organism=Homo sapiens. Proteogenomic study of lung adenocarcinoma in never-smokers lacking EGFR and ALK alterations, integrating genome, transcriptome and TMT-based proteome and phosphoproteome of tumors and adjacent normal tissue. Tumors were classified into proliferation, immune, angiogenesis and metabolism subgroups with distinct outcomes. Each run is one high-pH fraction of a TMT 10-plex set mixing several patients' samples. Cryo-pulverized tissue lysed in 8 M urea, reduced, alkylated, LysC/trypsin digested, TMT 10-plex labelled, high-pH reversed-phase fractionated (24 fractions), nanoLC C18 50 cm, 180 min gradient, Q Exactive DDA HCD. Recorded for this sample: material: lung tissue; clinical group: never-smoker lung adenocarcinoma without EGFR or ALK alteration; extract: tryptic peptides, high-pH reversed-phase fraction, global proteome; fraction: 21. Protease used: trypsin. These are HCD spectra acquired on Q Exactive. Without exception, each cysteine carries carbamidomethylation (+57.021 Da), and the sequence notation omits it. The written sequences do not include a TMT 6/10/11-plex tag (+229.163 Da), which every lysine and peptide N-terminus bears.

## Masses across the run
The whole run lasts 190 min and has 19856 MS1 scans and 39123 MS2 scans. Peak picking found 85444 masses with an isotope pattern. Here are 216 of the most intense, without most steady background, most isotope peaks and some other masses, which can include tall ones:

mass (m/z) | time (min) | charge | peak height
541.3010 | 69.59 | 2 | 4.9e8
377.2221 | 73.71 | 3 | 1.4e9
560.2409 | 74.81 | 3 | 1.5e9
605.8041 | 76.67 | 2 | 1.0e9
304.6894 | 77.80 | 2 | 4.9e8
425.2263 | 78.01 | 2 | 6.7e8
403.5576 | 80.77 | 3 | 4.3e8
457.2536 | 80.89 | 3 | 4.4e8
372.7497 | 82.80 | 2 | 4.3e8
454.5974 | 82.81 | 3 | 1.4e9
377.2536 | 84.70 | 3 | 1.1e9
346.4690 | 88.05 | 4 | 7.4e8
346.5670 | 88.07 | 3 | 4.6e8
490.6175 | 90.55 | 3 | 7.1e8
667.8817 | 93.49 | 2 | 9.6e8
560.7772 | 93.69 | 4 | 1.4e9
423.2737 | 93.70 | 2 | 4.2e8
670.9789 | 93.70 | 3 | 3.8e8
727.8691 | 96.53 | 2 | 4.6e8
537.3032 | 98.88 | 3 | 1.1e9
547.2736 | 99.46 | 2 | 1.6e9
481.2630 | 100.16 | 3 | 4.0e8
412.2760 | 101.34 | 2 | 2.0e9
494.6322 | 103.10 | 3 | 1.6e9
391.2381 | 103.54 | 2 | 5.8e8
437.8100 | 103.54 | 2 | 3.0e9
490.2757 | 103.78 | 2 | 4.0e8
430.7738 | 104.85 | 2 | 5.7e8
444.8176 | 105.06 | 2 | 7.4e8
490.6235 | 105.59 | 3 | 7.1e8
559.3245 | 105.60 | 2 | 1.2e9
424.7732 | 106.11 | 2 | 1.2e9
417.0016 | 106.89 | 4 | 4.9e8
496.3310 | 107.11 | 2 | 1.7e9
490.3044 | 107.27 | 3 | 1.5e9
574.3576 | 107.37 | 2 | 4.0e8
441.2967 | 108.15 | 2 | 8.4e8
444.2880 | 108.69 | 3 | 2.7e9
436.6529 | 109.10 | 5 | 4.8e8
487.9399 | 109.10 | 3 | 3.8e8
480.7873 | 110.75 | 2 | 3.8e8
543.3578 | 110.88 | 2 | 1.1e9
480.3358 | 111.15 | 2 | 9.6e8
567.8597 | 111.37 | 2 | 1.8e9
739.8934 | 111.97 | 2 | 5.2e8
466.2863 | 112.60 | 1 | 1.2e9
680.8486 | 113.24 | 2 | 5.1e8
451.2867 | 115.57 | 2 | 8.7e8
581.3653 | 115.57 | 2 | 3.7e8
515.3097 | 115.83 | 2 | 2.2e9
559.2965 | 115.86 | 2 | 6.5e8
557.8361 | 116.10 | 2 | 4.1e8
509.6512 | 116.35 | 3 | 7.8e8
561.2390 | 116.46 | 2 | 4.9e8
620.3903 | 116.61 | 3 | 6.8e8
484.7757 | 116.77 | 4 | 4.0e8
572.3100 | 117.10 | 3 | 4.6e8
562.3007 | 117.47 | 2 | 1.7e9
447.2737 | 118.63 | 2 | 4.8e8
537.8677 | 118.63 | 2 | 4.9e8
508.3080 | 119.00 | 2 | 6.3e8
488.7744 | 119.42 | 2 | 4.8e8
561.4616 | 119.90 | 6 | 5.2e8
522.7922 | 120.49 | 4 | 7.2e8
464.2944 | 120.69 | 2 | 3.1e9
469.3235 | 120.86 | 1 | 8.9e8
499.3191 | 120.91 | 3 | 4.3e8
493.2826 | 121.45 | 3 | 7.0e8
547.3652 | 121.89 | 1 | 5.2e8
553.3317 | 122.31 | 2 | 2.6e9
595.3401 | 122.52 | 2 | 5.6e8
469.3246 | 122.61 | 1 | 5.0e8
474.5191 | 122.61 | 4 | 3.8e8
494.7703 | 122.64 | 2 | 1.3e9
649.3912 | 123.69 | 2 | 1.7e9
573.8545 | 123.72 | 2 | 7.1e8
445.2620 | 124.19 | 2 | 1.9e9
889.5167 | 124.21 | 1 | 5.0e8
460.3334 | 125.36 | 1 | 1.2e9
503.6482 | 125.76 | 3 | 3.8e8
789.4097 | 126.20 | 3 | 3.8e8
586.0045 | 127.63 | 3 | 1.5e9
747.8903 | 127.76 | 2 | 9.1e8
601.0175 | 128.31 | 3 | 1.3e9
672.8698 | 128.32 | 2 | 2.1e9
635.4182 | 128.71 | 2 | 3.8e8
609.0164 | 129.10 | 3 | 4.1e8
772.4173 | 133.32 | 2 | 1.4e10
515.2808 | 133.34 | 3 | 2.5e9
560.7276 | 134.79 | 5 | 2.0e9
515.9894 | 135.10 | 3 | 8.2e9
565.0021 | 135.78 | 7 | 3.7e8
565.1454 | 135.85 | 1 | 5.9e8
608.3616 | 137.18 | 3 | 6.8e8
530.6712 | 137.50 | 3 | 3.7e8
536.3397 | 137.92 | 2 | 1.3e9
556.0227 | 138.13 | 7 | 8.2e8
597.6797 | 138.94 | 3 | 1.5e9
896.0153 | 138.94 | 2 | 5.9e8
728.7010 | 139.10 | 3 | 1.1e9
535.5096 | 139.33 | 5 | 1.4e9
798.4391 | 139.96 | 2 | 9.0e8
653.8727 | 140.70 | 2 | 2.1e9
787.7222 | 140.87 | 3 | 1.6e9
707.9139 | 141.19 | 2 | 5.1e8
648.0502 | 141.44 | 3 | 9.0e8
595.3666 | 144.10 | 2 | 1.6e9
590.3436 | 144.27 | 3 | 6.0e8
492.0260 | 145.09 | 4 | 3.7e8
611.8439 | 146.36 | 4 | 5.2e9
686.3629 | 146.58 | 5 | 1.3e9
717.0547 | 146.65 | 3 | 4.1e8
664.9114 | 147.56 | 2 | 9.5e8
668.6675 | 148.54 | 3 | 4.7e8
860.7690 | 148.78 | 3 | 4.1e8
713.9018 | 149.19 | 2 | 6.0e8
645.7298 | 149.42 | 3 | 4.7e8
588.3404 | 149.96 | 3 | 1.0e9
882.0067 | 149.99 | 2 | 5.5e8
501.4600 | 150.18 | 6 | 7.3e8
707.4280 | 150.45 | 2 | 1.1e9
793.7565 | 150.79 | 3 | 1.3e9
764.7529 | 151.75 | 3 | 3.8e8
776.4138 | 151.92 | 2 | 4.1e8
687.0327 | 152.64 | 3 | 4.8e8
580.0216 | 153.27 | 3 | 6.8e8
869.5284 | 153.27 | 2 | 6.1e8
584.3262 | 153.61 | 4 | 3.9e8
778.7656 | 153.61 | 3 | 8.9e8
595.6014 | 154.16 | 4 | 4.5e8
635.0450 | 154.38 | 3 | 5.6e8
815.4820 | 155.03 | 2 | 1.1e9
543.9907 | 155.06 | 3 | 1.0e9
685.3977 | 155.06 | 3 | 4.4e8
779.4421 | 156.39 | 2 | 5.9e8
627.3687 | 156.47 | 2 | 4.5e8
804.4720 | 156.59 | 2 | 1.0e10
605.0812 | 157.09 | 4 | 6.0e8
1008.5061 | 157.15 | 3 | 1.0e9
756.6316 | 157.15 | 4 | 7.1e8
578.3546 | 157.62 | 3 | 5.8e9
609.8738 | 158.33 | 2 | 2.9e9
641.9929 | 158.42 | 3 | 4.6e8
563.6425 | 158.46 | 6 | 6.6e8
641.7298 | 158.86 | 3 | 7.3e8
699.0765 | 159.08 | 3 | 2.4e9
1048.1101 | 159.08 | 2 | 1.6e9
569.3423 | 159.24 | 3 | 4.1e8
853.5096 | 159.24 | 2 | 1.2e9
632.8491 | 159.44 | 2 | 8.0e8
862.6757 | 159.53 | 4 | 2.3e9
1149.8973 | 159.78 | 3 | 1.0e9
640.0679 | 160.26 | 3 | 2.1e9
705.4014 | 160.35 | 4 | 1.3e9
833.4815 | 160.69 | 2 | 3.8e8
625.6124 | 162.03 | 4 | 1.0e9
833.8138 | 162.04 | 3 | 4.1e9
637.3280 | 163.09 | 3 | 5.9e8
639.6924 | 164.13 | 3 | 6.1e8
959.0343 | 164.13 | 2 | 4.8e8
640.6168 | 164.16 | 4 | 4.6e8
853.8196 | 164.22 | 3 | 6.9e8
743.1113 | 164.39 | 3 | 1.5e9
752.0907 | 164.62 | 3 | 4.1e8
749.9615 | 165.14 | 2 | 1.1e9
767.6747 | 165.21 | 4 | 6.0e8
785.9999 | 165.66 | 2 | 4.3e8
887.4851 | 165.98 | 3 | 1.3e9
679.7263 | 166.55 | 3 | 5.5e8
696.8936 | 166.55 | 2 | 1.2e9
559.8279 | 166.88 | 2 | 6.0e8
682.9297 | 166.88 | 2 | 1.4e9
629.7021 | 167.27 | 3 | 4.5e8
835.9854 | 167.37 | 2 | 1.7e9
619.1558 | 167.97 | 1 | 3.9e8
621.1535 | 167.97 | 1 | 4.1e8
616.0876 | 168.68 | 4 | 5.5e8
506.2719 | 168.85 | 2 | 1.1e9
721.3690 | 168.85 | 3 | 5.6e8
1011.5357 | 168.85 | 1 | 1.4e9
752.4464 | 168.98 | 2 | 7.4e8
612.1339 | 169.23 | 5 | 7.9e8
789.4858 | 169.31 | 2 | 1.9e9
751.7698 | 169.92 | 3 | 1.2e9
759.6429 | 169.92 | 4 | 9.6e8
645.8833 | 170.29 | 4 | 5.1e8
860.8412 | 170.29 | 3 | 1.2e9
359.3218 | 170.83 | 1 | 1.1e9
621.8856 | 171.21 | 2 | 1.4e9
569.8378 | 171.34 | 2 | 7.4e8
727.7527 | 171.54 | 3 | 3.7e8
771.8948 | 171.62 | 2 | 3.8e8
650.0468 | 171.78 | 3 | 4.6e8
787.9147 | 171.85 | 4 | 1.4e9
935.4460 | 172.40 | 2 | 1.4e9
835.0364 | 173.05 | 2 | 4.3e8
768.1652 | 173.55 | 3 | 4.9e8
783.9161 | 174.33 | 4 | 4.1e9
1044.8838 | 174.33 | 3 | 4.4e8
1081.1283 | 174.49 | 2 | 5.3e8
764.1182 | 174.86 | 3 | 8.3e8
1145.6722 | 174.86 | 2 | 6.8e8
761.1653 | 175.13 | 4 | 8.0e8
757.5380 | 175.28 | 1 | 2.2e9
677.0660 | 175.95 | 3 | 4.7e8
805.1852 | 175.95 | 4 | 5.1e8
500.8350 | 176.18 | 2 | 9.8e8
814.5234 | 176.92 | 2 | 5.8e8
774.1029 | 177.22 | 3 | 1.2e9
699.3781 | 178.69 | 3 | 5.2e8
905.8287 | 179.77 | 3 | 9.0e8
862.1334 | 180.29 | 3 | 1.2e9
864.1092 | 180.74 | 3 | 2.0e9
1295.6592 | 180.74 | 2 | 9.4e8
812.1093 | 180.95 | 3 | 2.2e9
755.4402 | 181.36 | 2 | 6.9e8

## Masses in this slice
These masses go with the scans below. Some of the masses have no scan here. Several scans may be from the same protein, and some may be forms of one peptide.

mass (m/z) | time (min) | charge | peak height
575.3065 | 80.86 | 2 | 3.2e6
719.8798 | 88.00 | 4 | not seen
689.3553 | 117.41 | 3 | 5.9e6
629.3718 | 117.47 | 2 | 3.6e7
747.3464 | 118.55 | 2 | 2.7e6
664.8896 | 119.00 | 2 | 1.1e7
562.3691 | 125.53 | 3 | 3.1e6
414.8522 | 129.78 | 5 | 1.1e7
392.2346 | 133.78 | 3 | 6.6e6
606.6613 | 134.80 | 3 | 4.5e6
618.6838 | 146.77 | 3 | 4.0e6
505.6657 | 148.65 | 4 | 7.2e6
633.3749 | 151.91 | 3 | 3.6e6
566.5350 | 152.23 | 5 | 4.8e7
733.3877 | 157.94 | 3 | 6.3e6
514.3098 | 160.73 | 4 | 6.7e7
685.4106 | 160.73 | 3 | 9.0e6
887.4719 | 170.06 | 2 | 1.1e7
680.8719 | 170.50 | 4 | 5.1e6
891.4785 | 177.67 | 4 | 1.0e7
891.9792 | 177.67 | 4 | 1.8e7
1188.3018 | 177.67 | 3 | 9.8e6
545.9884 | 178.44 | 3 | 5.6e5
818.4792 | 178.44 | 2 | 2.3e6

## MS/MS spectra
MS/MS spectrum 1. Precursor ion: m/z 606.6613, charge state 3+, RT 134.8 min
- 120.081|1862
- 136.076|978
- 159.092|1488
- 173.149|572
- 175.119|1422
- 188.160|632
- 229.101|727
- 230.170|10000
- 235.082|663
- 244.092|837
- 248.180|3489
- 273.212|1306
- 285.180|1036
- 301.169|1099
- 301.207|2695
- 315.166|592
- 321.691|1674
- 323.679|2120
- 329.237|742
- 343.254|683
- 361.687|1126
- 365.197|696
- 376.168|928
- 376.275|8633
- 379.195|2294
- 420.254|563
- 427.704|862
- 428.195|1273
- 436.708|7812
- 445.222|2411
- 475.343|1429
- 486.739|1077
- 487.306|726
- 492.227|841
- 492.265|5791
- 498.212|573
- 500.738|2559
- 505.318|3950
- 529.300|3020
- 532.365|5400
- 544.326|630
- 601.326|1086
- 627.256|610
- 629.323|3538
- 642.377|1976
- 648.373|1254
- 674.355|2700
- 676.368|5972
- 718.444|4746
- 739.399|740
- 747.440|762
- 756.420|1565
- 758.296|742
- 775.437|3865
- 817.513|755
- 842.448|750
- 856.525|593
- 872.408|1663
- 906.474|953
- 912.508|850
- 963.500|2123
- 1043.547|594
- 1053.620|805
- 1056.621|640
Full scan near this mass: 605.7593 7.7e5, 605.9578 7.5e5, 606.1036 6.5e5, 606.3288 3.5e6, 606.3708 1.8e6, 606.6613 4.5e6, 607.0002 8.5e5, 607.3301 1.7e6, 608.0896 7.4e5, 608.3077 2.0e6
Explained peaks:
  376.28 y1
  505.32 y2
  642.38 y3
  321.69 y3(2+)
  756.42 y4
  912.51 y6
  1043.55 y7
  301.21 b1
  529.30 b3
  676.37 b4
  775.44 b5
  906.47 b6
  963.50 b7
  487.31 y2-H2O
  739.40 y4-NH3
  273.21 a1
  648.37 a4
  747.44 a5
  376.17 int. PMF
  120.08 immonium F
  230.17 tag ion
Candidate sequences:
- APMFVMGVNHEK (99%)

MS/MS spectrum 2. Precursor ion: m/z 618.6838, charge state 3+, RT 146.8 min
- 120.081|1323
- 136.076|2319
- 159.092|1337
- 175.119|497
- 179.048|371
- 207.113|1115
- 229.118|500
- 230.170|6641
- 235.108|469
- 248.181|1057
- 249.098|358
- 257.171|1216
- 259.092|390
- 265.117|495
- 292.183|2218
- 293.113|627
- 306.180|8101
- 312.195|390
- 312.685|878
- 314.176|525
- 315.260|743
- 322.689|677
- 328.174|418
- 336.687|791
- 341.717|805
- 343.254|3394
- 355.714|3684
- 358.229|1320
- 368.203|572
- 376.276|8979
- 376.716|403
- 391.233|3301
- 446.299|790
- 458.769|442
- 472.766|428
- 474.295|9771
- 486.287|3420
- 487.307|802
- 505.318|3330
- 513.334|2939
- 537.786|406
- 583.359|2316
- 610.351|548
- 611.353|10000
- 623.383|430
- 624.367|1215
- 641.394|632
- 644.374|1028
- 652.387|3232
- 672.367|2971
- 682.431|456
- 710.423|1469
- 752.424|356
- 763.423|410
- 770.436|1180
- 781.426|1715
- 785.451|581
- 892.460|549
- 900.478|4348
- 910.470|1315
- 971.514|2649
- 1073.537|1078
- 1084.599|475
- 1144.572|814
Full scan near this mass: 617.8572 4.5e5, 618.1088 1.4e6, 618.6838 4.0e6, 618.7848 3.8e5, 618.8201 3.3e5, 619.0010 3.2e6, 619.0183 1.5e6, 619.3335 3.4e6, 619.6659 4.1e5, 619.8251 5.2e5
Explained peaks:
  376.28 y1
  513.33 y2
  257.17 y2(2+)
  641.39 y3
  770.44 y4
  358.23 b1
  486.29 b2
  672.37 b3
  785.45 b4
  900.48 b5
  971.51 b6
  1084.60 b7
  623.38 y3-H2O
  624.37 y3-NH3
  312.69 y3-NH3(2+)
  752.42 y4-H2O
  376.72 y4-H2O(2+)
  644.37 a3
  159.09 immonium W
  230.17 tag ion
Candidate sequences:
- QQWIDAIEQHK (90%)
Apparently also in the isolation window: LMHVAYEEFEK/3 at m/z 618.66, with b2 474.30, y2 505.32, b3 611.35, y3 652.39, b4 710.42, y4 781.43, y5 910.47, y6 1073.54, y7 1144.57

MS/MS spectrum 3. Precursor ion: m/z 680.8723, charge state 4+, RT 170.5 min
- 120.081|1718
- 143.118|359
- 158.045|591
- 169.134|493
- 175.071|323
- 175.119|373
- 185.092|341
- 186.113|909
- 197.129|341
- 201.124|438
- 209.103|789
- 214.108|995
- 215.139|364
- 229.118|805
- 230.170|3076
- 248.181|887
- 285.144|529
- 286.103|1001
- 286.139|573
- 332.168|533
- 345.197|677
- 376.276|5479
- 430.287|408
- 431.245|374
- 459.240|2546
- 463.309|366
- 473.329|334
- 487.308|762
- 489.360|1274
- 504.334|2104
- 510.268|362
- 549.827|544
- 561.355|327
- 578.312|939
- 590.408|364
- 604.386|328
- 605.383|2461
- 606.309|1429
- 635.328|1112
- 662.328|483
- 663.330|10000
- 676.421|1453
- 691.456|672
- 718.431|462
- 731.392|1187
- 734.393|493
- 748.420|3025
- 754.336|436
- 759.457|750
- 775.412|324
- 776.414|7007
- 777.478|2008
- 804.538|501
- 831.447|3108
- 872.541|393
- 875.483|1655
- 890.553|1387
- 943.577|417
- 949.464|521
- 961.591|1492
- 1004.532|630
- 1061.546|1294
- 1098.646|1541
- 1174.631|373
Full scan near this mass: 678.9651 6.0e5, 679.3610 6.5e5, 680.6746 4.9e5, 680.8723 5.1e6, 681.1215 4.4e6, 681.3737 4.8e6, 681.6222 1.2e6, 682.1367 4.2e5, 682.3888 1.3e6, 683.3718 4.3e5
Explained peaks:
  376.28 y1
  504.33 y2
  605.38 y3
  676.42 y4
  890.55 y6
  961.59 y7
  1098.65 y8
  549.83 y8(2+)
  345.20 b1
  459.24 b2
  606.31 b3
  663.33 b4
  776.41 b5
  875.48 b6
  1004.53 b7
  1061.55 b8
  1174.63 b9
  487.31 y2-NH3
  759.46 y5-H2O
  872.54 y6-H2O
  943.58 y7-H2O
  431.25 a2
  578.31 a3
  748.42 a5
  197.13 int. IT-H2O
  201.12 int. TV
  209.10 int. HA
  215.14 int. IT
  229.12 int. VE
  286.14 int. VEG
  120.08 immonium F
  230.17 tag ion
Candidate sequences:
- DNFGIVEGLM(+15.99)TTVHAITATQK (99%)

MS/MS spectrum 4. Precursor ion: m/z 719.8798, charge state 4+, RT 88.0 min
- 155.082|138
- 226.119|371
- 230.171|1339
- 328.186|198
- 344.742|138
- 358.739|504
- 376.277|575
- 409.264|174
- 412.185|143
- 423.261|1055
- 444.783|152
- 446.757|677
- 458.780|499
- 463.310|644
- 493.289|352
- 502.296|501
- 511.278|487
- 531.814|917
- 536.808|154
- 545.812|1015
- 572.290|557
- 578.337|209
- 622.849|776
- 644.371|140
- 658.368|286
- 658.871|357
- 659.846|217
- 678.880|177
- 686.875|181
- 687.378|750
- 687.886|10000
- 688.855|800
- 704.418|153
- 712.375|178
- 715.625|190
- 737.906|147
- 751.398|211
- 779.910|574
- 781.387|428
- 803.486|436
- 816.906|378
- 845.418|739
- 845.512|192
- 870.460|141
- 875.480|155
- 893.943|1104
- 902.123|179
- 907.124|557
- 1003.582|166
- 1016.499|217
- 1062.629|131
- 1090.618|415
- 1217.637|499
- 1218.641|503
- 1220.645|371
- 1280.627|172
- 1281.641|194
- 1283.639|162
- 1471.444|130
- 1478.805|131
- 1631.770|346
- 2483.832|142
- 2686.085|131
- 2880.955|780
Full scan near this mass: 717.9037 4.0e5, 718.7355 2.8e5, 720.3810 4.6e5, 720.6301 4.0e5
Explained peaks:
  376.28 y1
  463.31 y2
  578.34 y3
  446.76 y6(2+)
  511.28 y7(2+)
  659.85 y10(2+)
  781.39 y13(2+)
  816.91 y14(2+)
  845.42 y15(2+)
  893.94 y16(2+)
  1016.50 y19(2+)
  358.74 b2(2+)
  845.51 b3
  423.26 b3(2+)
  458.78 b4(2+)
  1003.58 b5
  502.30 b5(2+)
  1090.62 b6
  545.81 b6(2+)
  622.85 b8(2+)
  658.37 b9(2+)
  686.88 b10(2+)
  751.40 b11(2+)
  779.91 b12(2+)
  875.48 y6-NH3
  493.29 b5-H2O(2+)
  536.81 b6-H2O(2+)
  715.63 parent-NH3(4+)
  226.12 int. PGA
  412.19 int. PGAGE
  230.17 tag ion
  658.87 b9(2+) isotope
Candidate sequences:
- KEEASSPGAGEGPAEEGTRDSK (99%)

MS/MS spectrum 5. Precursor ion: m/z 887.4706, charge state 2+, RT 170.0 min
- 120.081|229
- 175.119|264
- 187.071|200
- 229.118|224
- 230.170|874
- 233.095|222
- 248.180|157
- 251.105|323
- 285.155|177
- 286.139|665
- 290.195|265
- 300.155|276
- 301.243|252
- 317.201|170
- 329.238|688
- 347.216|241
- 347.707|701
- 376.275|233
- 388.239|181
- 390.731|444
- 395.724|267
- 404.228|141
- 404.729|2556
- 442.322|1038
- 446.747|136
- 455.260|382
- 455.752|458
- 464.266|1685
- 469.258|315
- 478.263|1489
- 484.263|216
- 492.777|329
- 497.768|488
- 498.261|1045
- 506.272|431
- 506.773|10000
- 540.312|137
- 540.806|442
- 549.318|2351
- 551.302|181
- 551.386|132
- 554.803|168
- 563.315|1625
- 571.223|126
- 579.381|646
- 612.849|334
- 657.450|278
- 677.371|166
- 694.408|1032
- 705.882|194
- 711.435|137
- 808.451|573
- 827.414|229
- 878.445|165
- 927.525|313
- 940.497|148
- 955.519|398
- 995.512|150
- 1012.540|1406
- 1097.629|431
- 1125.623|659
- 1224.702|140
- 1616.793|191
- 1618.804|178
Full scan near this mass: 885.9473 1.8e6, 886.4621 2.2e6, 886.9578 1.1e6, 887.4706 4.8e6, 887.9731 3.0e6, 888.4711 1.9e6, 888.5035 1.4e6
Explained peaks:
  251.11 y2
  329.24 b1
  442.32 b2
  579.38 b3
  694.41 b4
  808.45 b5
  955.52 b6
  1012.54 b7
  506.77 b7(2+)
  1125.62 b8
  563.32 b8(2+)
  1224.70 b9
  612.85 b9(2+)
  677.37 b10(2+)
  705.88 b11(2+)
  233.10 y2-H2O
  995.51 b7-NH3
  497.77 b7-H2O(2+)
  498.26 b7-NH3(2+)
  554.80 b8-NH3(2+)
  301.24 a1
  551.39 a3
  927.53 a6
  1097.63 a8
  187.07 int. EG
  229.12 int. VE
  286.14 int. VEG
  300.16 int. EGL
  120.08 immonium F
  230.17 tag ion
Candidate sequences:
- VIHDNFGIVEGLMT (99%)

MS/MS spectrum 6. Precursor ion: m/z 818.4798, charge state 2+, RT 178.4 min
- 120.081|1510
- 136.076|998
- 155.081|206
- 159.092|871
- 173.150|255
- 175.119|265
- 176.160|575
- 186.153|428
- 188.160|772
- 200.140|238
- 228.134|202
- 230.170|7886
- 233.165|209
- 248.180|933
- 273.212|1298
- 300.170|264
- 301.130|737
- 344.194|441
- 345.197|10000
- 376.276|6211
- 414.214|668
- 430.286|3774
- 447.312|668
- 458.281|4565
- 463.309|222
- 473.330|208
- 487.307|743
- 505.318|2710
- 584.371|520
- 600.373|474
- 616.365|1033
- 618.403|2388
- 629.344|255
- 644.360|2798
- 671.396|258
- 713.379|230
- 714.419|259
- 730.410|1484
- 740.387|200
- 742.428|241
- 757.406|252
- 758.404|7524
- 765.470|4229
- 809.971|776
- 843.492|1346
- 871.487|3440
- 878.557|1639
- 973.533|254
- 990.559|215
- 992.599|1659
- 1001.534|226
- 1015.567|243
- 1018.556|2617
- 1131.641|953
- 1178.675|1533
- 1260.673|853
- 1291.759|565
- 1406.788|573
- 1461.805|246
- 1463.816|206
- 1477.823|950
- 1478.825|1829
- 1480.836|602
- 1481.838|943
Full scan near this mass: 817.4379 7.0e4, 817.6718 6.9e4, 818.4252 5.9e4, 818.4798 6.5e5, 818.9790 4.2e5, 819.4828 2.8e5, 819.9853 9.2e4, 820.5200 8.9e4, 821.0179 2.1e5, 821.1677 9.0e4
Explained peaks:
  376.28 y1
  505.32 y2
  618.40 y3
  765.47 y4
  878.56 y5
  992.60 y6
  1178.68 y7
  1291.76 y8
  345.20 b1
  458.28 b2
  644.36 b3
  758.40 b4
  871.49 b5
  1018.56 b6
  1131.64 b7
  1260.67 b8
  487.31 y2-H2O
  740.39 b4-H2O
  1001.53 b6-NH3
  430.29 a2
  616.37 a3
  730.41 a4
  843.49 a5
  990.56 a6
  809.97 parent-NH3(2+)
  200.14 int. NI-CO
  228.13 int. NI
  300.17 int. IW
  301.13 int. WN
  414.21 int. IWN
  120.08 immonium F
  159.09 immonium W
  230.17 tag ion
Candidate sequences:
- DIWNIFLEK (99%)

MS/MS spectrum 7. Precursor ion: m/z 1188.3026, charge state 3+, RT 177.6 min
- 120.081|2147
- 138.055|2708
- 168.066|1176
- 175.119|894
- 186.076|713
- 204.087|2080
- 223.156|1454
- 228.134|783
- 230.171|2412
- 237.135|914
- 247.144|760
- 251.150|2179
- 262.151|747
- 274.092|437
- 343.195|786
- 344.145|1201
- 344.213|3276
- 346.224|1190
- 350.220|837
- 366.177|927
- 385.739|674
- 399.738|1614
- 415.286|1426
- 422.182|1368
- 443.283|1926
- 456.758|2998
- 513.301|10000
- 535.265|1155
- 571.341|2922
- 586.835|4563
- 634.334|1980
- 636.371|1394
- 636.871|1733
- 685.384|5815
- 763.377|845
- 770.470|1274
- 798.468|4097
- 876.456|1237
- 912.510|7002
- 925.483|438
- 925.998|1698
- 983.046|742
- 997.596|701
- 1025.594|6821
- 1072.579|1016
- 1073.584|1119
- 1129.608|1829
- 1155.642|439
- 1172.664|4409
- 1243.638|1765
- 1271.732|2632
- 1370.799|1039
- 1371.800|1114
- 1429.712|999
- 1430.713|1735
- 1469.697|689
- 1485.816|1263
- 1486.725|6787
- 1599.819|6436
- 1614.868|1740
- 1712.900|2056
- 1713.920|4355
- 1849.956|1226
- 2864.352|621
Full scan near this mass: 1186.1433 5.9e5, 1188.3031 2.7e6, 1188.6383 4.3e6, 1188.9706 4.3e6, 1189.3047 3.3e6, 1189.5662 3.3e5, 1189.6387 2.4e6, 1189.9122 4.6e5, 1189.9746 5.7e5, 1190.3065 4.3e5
Explained peaks:
  175.12 y1
  262.15 y2
  422.18 y3
  535.27 y4
  634.33 y5
  763.38 y6
  876.46 y7
  1072.58 y9
  1129.61 y10
  1243.64 y11
  1429.71 y13
  1486.73 y14
  1599.82 y15
  1712.90 y16
  1849.96 y17
  925.48 y17(2+)
  344.21 b1
  443.28 b2
  571.34 b3
  685.38 b4
  798.47 b5
  912.51 b6
  1025.59 b7
  1172.66 b8
  1271.73 b9
  1370.80 b10
  1485.82 b11
  1614.87 b12
  926.00 b14(2+)
  1469.70 y14-NH3
  1155.64 b8-NH3
  415.29 a2
  770.47 a5
  997.60 a7
  223.16 int. HL-CO
  228.13 int. VQ
  237.14 int. VH
  247.14 int. FV
  251.15 int. HL
  344.15 int. VDE
  350.22 int. VHL
  366.18 int. EVH
  120.08 immonium F
  230.17 tag ion
  1073.58 y9 isotope
  1371.80 b10 isotope
  1430.71 y13 isotope
Candidate sequences:
- NVQNINLFVVDEVHLIGGENGPVLEVICSR (99%)

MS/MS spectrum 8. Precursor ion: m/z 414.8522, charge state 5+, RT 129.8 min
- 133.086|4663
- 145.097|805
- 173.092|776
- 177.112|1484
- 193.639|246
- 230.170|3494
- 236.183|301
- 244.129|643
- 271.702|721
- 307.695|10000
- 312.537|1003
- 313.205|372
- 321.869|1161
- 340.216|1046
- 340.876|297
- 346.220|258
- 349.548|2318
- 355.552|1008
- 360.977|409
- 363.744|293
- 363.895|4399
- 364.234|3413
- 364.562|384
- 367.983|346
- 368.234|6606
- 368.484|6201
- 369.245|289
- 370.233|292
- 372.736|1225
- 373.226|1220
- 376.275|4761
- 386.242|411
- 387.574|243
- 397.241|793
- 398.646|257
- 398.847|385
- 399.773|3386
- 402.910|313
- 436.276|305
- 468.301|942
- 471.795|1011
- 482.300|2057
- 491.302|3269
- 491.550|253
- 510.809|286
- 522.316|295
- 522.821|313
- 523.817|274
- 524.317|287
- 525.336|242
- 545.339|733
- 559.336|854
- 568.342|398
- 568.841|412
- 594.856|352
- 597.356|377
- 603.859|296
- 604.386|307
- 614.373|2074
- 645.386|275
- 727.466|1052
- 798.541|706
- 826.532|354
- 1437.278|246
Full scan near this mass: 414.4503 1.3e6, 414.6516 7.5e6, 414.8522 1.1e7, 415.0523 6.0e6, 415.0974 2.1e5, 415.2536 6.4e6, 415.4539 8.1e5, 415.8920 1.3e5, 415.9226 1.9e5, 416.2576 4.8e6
Explained peaks:
  376.28 y1
  491.30 y2
  604.39 y3
  193.64 b1(2+)
  307.70 b3(2+)
  727.47 b4
  364.23 b4(2+)
  826.53 b5
  482.30 b6(2+)
  321.87 b6(3+)
  355.55 b7(3+)
  568.34 b8(2+)
  603.86 b9(2+)
  402.91 b9(3+)
  597.36 b3-NH3
  523.82 b7-H2O(2+)
  559.34 b8-H2O(2+)
  594.86 b9-H2O(2+)
  798.54 a5
  244.13 int. TAA
  230.17 tag ion
  524.32 b7-H2O(2+) isotope
  568.84 b8(2+) isotope
Candidate sequences:
- RLDLVHTAALM(+15.99)LDK (90%)

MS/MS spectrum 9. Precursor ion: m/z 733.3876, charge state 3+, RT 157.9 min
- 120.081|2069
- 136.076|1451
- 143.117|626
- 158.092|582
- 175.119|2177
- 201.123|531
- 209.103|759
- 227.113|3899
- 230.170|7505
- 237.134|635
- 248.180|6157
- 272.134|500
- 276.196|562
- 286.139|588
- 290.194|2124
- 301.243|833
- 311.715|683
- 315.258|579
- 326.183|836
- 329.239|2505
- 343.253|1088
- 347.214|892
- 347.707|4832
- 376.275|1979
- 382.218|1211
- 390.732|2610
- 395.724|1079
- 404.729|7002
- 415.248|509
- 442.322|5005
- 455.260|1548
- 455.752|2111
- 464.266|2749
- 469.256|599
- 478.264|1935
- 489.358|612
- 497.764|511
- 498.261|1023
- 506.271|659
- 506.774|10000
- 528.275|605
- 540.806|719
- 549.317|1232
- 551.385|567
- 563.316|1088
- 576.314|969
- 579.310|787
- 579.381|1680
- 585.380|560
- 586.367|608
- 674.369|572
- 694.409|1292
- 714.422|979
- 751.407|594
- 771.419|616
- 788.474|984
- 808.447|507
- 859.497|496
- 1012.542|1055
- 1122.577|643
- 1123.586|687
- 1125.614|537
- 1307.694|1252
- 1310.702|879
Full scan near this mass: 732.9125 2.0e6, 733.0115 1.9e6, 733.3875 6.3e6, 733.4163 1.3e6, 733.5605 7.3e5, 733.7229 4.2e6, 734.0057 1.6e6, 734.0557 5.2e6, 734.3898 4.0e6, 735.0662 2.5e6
Against scan 5, the neutral mass is about 424.21 Da heavier. The peaks in common include that scan's b2, b3, b4, b5, b7, b7(2+), b8 and b8(2+).
Explained peaks:
  227.11 y2
  326.18 y3
  528.28 y5
  329.24 b1
  442.32 b2
  579.38 b3
  290.19 b3(2+)
  694.41 b4
  347.71 b4(2+)
  808.45 b5
  404.73 b5(2+)
  478.26 b6(2+)
  1012.54 b7
  506.77 b7(2+)
  1125.61 b8
  563.32 b8(2+)
  209.10 y2-H2O
  395.72 b5-H2O(2+)
  469.26 b6-H2O(2+)
  497.76 b7-H2O(2+)
  498.26 b7-NH3(2+)
  301.24 a1
  551.39 a3
  201.12 int. TV
  237.13 int. VH
  286.14 int. VEG
  120.08 immonium F
  230.17 tag ion
Candidate sequences:
- VIHDNFGIVEGLM(+15.99)TTVHA (99%)

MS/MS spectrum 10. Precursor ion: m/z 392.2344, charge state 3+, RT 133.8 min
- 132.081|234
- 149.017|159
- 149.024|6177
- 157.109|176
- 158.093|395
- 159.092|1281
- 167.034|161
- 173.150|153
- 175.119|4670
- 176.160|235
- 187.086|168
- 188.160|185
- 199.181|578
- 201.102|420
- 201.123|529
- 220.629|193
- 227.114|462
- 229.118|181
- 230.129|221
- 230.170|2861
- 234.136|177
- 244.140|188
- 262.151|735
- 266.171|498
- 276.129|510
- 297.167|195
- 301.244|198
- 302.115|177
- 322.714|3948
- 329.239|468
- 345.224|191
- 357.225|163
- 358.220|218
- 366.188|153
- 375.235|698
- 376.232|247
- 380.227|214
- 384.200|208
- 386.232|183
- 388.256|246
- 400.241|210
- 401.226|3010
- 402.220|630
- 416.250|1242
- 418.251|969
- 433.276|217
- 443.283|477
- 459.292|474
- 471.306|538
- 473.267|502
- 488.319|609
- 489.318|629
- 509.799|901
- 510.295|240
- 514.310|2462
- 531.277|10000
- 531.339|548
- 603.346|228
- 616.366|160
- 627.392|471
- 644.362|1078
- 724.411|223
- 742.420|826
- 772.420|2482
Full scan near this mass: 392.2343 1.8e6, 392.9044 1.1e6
Explained peaks:
  175.12 y1
  418.25 y3
  531.34 y4
  266.17 y4(2+)
  322.71 y5(2+)
  380.23 y6(2+)
  416.25 b1
  531.28 b2
  644.36 b3
  157.11 y1-H2O
  158.09 y1-NH3
  400.24 y3-H2O
  401.23 y3-NH3
  514.31 y4-NH3
  627.39 y5-NH3
  742.42 y6-NH3
  388.26 a1
  616.37 a3
  386.23 parent-H2O(3+)
  201.12 int. LS
  229.12 int. DI
  244.14 int. SR
  357.23 int. LSR
  159.09 immonium W
  230.17 tag ion
Candidate sequences:
- WDILSRR (99%)

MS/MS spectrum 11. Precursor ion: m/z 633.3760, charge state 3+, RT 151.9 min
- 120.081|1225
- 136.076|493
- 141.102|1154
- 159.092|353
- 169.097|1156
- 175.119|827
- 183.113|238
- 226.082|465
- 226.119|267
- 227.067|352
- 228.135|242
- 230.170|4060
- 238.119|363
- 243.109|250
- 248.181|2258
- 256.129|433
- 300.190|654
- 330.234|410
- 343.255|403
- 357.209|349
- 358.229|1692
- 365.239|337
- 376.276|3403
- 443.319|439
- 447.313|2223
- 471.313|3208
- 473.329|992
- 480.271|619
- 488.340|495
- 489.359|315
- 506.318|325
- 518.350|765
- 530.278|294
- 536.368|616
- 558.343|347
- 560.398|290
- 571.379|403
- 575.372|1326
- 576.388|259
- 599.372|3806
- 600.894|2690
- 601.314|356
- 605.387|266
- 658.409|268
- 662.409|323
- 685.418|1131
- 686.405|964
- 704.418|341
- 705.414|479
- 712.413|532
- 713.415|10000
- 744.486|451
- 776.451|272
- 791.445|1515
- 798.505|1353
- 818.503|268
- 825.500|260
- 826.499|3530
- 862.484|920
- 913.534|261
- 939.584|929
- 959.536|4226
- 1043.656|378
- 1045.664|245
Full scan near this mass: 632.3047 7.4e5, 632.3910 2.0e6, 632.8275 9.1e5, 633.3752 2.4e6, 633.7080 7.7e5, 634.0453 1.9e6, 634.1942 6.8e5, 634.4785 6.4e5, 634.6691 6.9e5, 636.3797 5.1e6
Explained peaks:
  376.28 y1
  447.31 y2
  518.35 y3
  575.37 y4
  704.42 y5
  791.45 y6
  862.48 y7
  959.54 y8
  480.27 y8(2+)
  358.23 b2
  471.31 b3
  599.37 b4
  713.42 b5
  826.50 b6
  939.58 b7
  558.34 y4-NH3
  686.41 y5-H2O
  330.23 a2
  443.32 a3
  571.38 a4
  685.42 a5
  798.51 a6
  141.10 int. PA-CO
  169.10 int. PA
  228.14 int. NI
  238.12 int. PAS-H2O
  243.11 int. QN
  256.13 int. PAS
  230.17 tag ion
Candidate sequences:
- GALQNIIPAST(+27.99)GAAK (80%)
- GALQNIIPAS(+27.99)TGAAK (10%)
The doubt is over which residue is modified.

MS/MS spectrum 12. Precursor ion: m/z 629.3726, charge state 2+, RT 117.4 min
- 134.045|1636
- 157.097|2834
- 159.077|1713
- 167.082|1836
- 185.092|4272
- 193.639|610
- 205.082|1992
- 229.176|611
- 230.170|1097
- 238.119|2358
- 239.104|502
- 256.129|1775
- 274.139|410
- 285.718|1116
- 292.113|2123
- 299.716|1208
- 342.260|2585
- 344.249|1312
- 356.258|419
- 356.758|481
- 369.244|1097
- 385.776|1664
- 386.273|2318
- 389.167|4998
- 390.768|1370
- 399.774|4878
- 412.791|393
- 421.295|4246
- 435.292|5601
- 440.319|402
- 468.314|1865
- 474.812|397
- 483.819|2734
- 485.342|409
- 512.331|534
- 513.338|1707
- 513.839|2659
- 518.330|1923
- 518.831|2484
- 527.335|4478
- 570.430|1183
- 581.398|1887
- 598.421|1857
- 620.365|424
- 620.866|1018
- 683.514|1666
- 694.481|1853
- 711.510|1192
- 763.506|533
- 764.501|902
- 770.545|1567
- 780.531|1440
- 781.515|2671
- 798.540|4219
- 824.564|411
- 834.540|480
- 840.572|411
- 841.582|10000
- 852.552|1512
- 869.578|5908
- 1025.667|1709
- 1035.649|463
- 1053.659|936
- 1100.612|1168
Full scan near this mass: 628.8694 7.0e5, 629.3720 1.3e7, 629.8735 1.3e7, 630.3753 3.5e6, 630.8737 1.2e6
Explained peaks:
  134.05 y1
  205.08 y2
  292.11 y3
  389.17 y4
  386.27 b1
  485.34 b2
  598.42 b3
  711.51 b4
  798.54 b5
  399.77 b5(2+)
  869.58 b6
  435.29 b6(2+)
  483.82 b7(2+)
  1053.66 b8
  527.34 b8(2+)
  468.31 b2-NH3
  581.40 b3-NH3
  694.48 b4-NH3
  780.53 b5-H2O
  781.52 b5-NH3
  390.77 b5-H2O(2+)
  852.55 b6-NH3
  474.81 b7-H2O(2+)
  1035.65 b8-H2O
  518.33 b8-H2O(2+)
  570.43 a3
  683.51 a4
  770.55 a5
  841.58 a6
  1025.67 a8
  620.37 parent-H2O(2+)
  157.10 int. PS-CO
  159.08 int. SA
  167.08 int. PS-H2O
  185.09 int. PS
  238.12 int. SAP-H2O
  256.13 int. SAP
  230.17 tag ion
  518.83 b8-H2O(2+) isotope
Candidate sequences:
- RVIISAPSAD (99%)

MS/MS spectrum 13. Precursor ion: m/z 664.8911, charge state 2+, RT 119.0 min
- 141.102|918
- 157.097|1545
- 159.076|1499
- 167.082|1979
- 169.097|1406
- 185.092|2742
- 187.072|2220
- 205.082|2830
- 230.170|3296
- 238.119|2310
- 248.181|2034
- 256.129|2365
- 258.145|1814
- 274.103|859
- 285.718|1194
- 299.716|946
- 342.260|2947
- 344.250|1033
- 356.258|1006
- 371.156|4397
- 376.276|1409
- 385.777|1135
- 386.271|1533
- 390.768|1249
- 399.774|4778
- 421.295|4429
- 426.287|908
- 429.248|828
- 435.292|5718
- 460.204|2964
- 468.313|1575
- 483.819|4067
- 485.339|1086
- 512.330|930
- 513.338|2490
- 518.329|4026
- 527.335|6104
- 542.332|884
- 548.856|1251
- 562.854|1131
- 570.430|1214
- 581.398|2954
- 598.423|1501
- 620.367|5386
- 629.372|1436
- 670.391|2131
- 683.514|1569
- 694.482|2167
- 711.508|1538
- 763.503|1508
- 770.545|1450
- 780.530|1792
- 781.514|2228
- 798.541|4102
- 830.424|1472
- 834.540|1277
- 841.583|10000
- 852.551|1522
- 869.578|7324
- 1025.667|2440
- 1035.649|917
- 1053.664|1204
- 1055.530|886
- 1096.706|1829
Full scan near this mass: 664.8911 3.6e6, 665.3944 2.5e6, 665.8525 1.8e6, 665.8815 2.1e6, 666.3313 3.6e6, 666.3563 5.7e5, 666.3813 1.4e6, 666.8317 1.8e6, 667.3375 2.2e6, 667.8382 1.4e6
Against scan 12, the neutral mass is about 71.04 Da heavier. Shared peaks include scan 12's b4, b5, b5(2+), b6, b6(2+), b7(2+), b8 and b8(2+). Moved by the same mass: that scan's y1 to 205.08 (y2 here), y4 to 460.20 (y5 here).
Explained peaks:
  205.08 y2
  460.20 y5
  386.27 b1
  485.34 b2
  598.42 b3
  711.51 b4
  798.54 b5
  399.77 b5(2+)
  869.58 b6
  435.29 b6(2+)
  483.82 b7(2+)
  1053.66 b8
  527.34 b8(2+)
  562.85 b9(2+)
  620.37 b10(2+)
  187.07 y2-H2O
  468.31 b2-NH3
  581.40 b3-NH3
  694.48 b4-NH3
  780.53 b5-H2O
  781.51 b5-NH3
  390.77 b5-H2O(2+)
  852.55 b6-NH3
  426.29 b6-H2O(2+)
  1035.65 b8-H2O
  518.33 b8-H2O(2+)
  570.43 a3
  683.51 a4
  770.55 a5
  841.58 a6
  1025.67 a8
  141.10 int. AP-CO
  157.10 int. PS-CO
  159.08 int. SA
  167.08 int. PS-H2O
  169.10 int. AP
  185.09 int. PS
  238.12 int. SAP-H2O
  256.13 int. SAP
  274.10 int. SAD
  371.16 int. PSAD
  230.17 tag ion
Candidate sequences:
- RVIISAPSADA (99%)

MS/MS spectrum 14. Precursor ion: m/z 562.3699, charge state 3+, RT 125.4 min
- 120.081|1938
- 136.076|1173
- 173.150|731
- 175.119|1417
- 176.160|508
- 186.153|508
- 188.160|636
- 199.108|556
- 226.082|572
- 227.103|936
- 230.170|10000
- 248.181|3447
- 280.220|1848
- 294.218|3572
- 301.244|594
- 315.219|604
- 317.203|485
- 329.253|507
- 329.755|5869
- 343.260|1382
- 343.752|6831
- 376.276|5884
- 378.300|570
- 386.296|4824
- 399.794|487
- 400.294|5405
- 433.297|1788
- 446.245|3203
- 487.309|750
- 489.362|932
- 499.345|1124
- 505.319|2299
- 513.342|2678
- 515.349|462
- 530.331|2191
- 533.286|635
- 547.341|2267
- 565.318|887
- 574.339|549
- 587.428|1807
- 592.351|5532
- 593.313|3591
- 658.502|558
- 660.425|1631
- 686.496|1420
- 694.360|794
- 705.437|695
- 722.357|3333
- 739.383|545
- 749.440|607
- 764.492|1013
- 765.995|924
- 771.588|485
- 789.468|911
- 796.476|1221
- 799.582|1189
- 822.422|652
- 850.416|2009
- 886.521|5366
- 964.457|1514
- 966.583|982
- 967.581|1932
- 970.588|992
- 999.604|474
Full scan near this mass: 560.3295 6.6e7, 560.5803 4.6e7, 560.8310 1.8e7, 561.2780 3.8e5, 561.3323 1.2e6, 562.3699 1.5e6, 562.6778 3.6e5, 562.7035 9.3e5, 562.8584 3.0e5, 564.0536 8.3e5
Explained peaks:
  376.28 y1
  433.30 y2
  547.34 y3
  660.43 y4
  789.47 y5
  886.52 y6
  999.60 y7
  587.43 b1
  294.22 b1(2+)
  686.50 b2
  343.75 b2(2+)
  799.58 b3
  400.29 b3(2+)
  513.34 b5(2+)
  658.50 a2
  771.59 a3
  230.17 tag ion
Candidate sequences:
- KVIPELNGK (99%)

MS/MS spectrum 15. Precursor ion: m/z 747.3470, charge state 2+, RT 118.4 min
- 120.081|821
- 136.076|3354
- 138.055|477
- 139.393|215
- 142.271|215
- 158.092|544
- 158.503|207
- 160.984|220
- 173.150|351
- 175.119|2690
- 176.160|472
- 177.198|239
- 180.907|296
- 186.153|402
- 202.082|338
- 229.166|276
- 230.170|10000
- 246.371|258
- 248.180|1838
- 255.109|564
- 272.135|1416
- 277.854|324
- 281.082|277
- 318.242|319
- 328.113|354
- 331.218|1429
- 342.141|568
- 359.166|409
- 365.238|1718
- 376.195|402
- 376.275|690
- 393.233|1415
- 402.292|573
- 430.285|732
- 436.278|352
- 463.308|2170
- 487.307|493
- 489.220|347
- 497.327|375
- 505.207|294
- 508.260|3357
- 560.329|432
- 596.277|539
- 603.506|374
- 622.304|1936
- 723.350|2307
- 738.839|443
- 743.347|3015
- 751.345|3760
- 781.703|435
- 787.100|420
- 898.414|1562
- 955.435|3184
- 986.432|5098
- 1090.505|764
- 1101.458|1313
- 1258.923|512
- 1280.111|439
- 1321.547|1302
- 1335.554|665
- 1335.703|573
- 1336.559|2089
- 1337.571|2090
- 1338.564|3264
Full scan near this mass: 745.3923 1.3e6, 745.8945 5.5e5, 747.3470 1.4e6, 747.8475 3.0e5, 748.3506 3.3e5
Explained peaks:
  175.12 y1
  376.20 y3
  596.28 y5
  743.35 y6
  986.43 y8
  1101.46 y9
  393.23 b1
  508.26 b2
  622.30 b3
  751.35 b4
  898.41 b5
  955.44 b6
  158.09 y1-NH3
  272.14 y2-NH3
  359.17 y3-NH3
  365.24 a1
  723.35 a4
  738.84 parent-NH3(2+)
  202.08 int. SN
  120.08 immonium F
  136.08 immonium Y
  230.17 tag ion
Candidate sequences:
- YDNEFGYSNR (99%)

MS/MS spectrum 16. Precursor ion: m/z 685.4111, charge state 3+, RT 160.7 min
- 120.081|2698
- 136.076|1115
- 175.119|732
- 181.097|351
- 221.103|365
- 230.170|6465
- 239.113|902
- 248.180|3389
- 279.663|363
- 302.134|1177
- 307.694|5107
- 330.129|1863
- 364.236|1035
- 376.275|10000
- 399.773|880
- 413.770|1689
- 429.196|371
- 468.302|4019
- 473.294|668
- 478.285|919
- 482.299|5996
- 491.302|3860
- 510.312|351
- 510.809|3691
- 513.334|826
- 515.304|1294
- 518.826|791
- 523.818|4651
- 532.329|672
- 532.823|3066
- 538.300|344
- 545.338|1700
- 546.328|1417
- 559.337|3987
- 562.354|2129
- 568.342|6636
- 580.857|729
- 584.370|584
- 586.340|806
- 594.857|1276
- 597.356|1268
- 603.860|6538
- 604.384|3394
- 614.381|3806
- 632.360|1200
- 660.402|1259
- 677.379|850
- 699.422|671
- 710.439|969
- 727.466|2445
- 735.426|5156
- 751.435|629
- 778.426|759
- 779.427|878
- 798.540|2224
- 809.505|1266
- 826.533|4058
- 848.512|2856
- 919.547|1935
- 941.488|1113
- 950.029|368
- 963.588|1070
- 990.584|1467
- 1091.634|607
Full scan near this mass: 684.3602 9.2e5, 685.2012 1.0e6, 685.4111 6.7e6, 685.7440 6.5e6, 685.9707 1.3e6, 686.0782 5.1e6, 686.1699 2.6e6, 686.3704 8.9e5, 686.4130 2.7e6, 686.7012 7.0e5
Against scan 8, this peptide measures about 16.01 Da lighter. The peaks in common include that scan's b4(2+), b5, b6(2+), b8(2+), b9(2+), y1, y2 and y3.
Explained peaks:
  376.28 y1
  491.30 y2
  604.38 y3
  735.43 y4
  848.51 y5
  919.55 y6
  990.58 y7
  1091.63 y8
  614.38 b3
  307.69 b3(2+)
  727.47 b4
  364.24 b4(2+)
  826.53 b5
  413.77 b5(2+)
  963.59 b6
  482.30 b6(2+)
  532.82 b7(2+)
  568.34 b8(2+)
  603.86 b9(2+)
  660.40 b10(2+)
  473.29 y2-H2O
  597.36 b3-NH3
  710.44 b4-NH3
  809.51 b5-NH3
  523.82 b7-H2O(2+)
  559.34 b8-H2O(2+)
  594.86 b9-H2O(2+)
  798.54 a5
  221.10 int. HT-H2O
  239.11 int. HT
  230.17 tag ion
Candidate sequences:
- RLDLVHTAALMLDK (99%)

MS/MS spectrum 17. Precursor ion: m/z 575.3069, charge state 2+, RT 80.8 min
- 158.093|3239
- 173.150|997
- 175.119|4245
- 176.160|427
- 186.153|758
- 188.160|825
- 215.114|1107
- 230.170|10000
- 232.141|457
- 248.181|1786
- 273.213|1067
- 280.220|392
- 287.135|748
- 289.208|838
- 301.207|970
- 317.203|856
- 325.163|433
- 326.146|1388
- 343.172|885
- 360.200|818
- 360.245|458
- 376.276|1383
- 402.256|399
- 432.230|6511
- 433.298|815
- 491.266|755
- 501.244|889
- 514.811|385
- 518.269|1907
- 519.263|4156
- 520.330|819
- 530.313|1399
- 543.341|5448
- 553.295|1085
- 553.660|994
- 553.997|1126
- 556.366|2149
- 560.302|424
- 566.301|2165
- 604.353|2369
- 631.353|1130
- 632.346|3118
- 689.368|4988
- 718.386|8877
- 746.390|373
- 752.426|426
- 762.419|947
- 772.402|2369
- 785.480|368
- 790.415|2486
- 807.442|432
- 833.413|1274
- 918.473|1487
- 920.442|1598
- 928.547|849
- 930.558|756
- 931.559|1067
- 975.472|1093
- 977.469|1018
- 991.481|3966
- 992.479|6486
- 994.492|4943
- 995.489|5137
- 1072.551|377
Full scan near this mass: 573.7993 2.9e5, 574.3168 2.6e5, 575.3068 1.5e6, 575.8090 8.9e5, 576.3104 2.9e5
Explained peaks:
  175.12 y1
  232.14 y2
  360.20 y3
  518.27 y5
  631.35 y6
  718.39 y7
  833.41 y8
  317.20 b1
  432.23 b2
  519.26 b3
  632.35 b4
  689.37 b5
  790.42 b6
  918.47 b7
  158.09 y1-NH3
  215.11 y2-NH3
  343.17 y3-NH3
  772.40 b6-H2O
  289.21 a1
  491.27 a3
  604.35 a4
  762.42 a6
  566.30 parent-H2O(2+)
  287.14 int. GTQ
  230.17 tag ion
Candidate sequences:
- SDSLGTQGR (99%)

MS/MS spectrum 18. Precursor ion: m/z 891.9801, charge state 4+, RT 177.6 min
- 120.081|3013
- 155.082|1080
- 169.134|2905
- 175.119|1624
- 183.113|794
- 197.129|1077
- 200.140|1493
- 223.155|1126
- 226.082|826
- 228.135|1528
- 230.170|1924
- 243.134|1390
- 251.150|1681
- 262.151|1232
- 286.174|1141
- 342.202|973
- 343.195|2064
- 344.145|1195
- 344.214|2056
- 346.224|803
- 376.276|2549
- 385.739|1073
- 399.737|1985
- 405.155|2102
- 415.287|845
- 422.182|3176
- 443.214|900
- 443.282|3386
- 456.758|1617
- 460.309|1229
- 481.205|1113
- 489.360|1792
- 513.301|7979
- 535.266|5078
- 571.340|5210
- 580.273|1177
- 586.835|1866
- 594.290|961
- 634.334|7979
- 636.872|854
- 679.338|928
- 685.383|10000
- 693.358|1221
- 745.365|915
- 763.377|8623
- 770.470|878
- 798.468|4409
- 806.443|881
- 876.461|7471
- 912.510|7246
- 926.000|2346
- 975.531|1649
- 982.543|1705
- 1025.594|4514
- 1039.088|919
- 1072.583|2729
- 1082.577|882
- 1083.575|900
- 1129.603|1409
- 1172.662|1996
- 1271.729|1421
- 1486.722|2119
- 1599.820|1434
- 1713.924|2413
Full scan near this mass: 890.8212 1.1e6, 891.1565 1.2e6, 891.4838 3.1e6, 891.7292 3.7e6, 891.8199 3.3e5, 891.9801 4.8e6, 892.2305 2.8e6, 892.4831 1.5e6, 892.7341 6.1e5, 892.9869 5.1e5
Explained peaks:
  175.12 y1
  262.15 y2
  422.18 y3
  535.27 y4
  634.33 y5
  763.38 y6
  876.46 y7
  975.53 y8
  1072.58 y9
  1129.60 y10
  1486.72 y14
  1599.82 y15
  693.36 y19(3+)
  344.21 b1
  443.28 b2
  571.34 b3
  685.38 b4
  798.47 b5
  912.51 b6
  1025.59 b7
  1172.66 b8
  1271.73 b9
  1713.92 b13
  926.00 b14(2+)
  982.54 b15(2+)
  1039.09 b16(2+)
  405.16 y3-NH3
  745.37 y6-H2O
  415.29 a2
  770.47 a5
  155.08 int. GP
  169.13 int. PV-CO
  197.13 int. PV
  200.14 int. VQ-CO
  223.16 int. HL-CO
  228.14 int. VQ
  243.13 int. LE
  251.15 int. HL
  342.20 int. VLE
  344.15 int. VDE
  443.21 int. VVDE
  481.21 int. DEVH
  120.08 immonium F
  230.17 tag ion
Candidate sequences:
- NVQNINLFVVDEVHLIGGENGPVLEVICSR isolated at M+2 (99%)

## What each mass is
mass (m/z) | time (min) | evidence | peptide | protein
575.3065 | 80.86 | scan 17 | SDSLGTQGR | FAM83H
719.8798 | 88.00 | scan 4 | KEEASSPGAGEGPAEEGTRDSK | FAM83H
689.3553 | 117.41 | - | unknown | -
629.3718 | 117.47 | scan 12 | RVIISAPSAD | GAPDH
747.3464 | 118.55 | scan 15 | YDNEFGYSNR | GAPDH
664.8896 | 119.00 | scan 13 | RVIISAPSADA | GAPDH
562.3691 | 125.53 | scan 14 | KVIPELNGK | GAPDH
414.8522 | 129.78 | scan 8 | RLDLVHTAALM(+15.99)LDK | SNRNP200
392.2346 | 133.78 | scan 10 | WDILSRR | SNRNP200
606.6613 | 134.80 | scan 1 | APMFVMGVNHEK | GAPDH
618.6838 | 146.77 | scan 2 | QQWIDAIEQHK | CERT1
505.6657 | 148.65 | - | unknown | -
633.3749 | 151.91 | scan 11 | GALQNIIPAST(+27.99)GAAK (site uncertain) | GAPDH
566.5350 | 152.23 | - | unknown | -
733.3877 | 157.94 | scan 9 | VIHDNFGIVEGLM(+15.99)TTVHA | GAPDH
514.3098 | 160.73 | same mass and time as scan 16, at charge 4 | RLDLVHTAALMLDK | SNRNP200
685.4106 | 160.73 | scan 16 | RLDLVHTAALMLDK | SNRNP200
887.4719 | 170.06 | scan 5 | VIHDNFGIVEGLMT | GAPDH
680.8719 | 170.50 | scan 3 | DNFGIVEGLM(+15.99)TTVHAITATQK | GAPDH
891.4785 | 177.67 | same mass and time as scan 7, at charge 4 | NVQNINLFVVDEVHLIGGENGPVLEVICSR | SNRNP200
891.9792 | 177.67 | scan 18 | NVQNINLFVVDEVHLIGGENGPVLEVICSR isolated at M+2 | SNRNP200
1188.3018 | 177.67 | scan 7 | NVQNINLFVVDEVHLIGGENGPVLEVICSR | SNRNP200
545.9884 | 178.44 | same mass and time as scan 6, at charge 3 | DIWNIFLEK | ARHGEF11
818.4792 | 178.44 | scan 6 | DIWNIFLEK | ARHGEF11

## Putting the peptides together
- Scans 1, 3, 5, 9, 11, 12, 13, 14 and 15: 9 peptides of Glyceraldehyde-3-phosphate dehydrogenase (GAPDH, P04406). These scans cover residues 118-139, 163-186, 201-215, 219-227 and 314-323 of its 335 residues.
- Scans 4 and 17: 2 peptides of Protein FAM83H (FAM83H, Q6ZRV2). These scans cover residues 1096-1104 and 1142-1163 of its 1179 residues.
- Scans 7, 8, 10, 16 and 18: 3 peptides of U5 small nuclear ribonucleoprotein 200 kDa helicase (SNRNP200, O75643). These scans cover residues 953-966, 1432-1438 and 1444-1473 of its 2136 residues.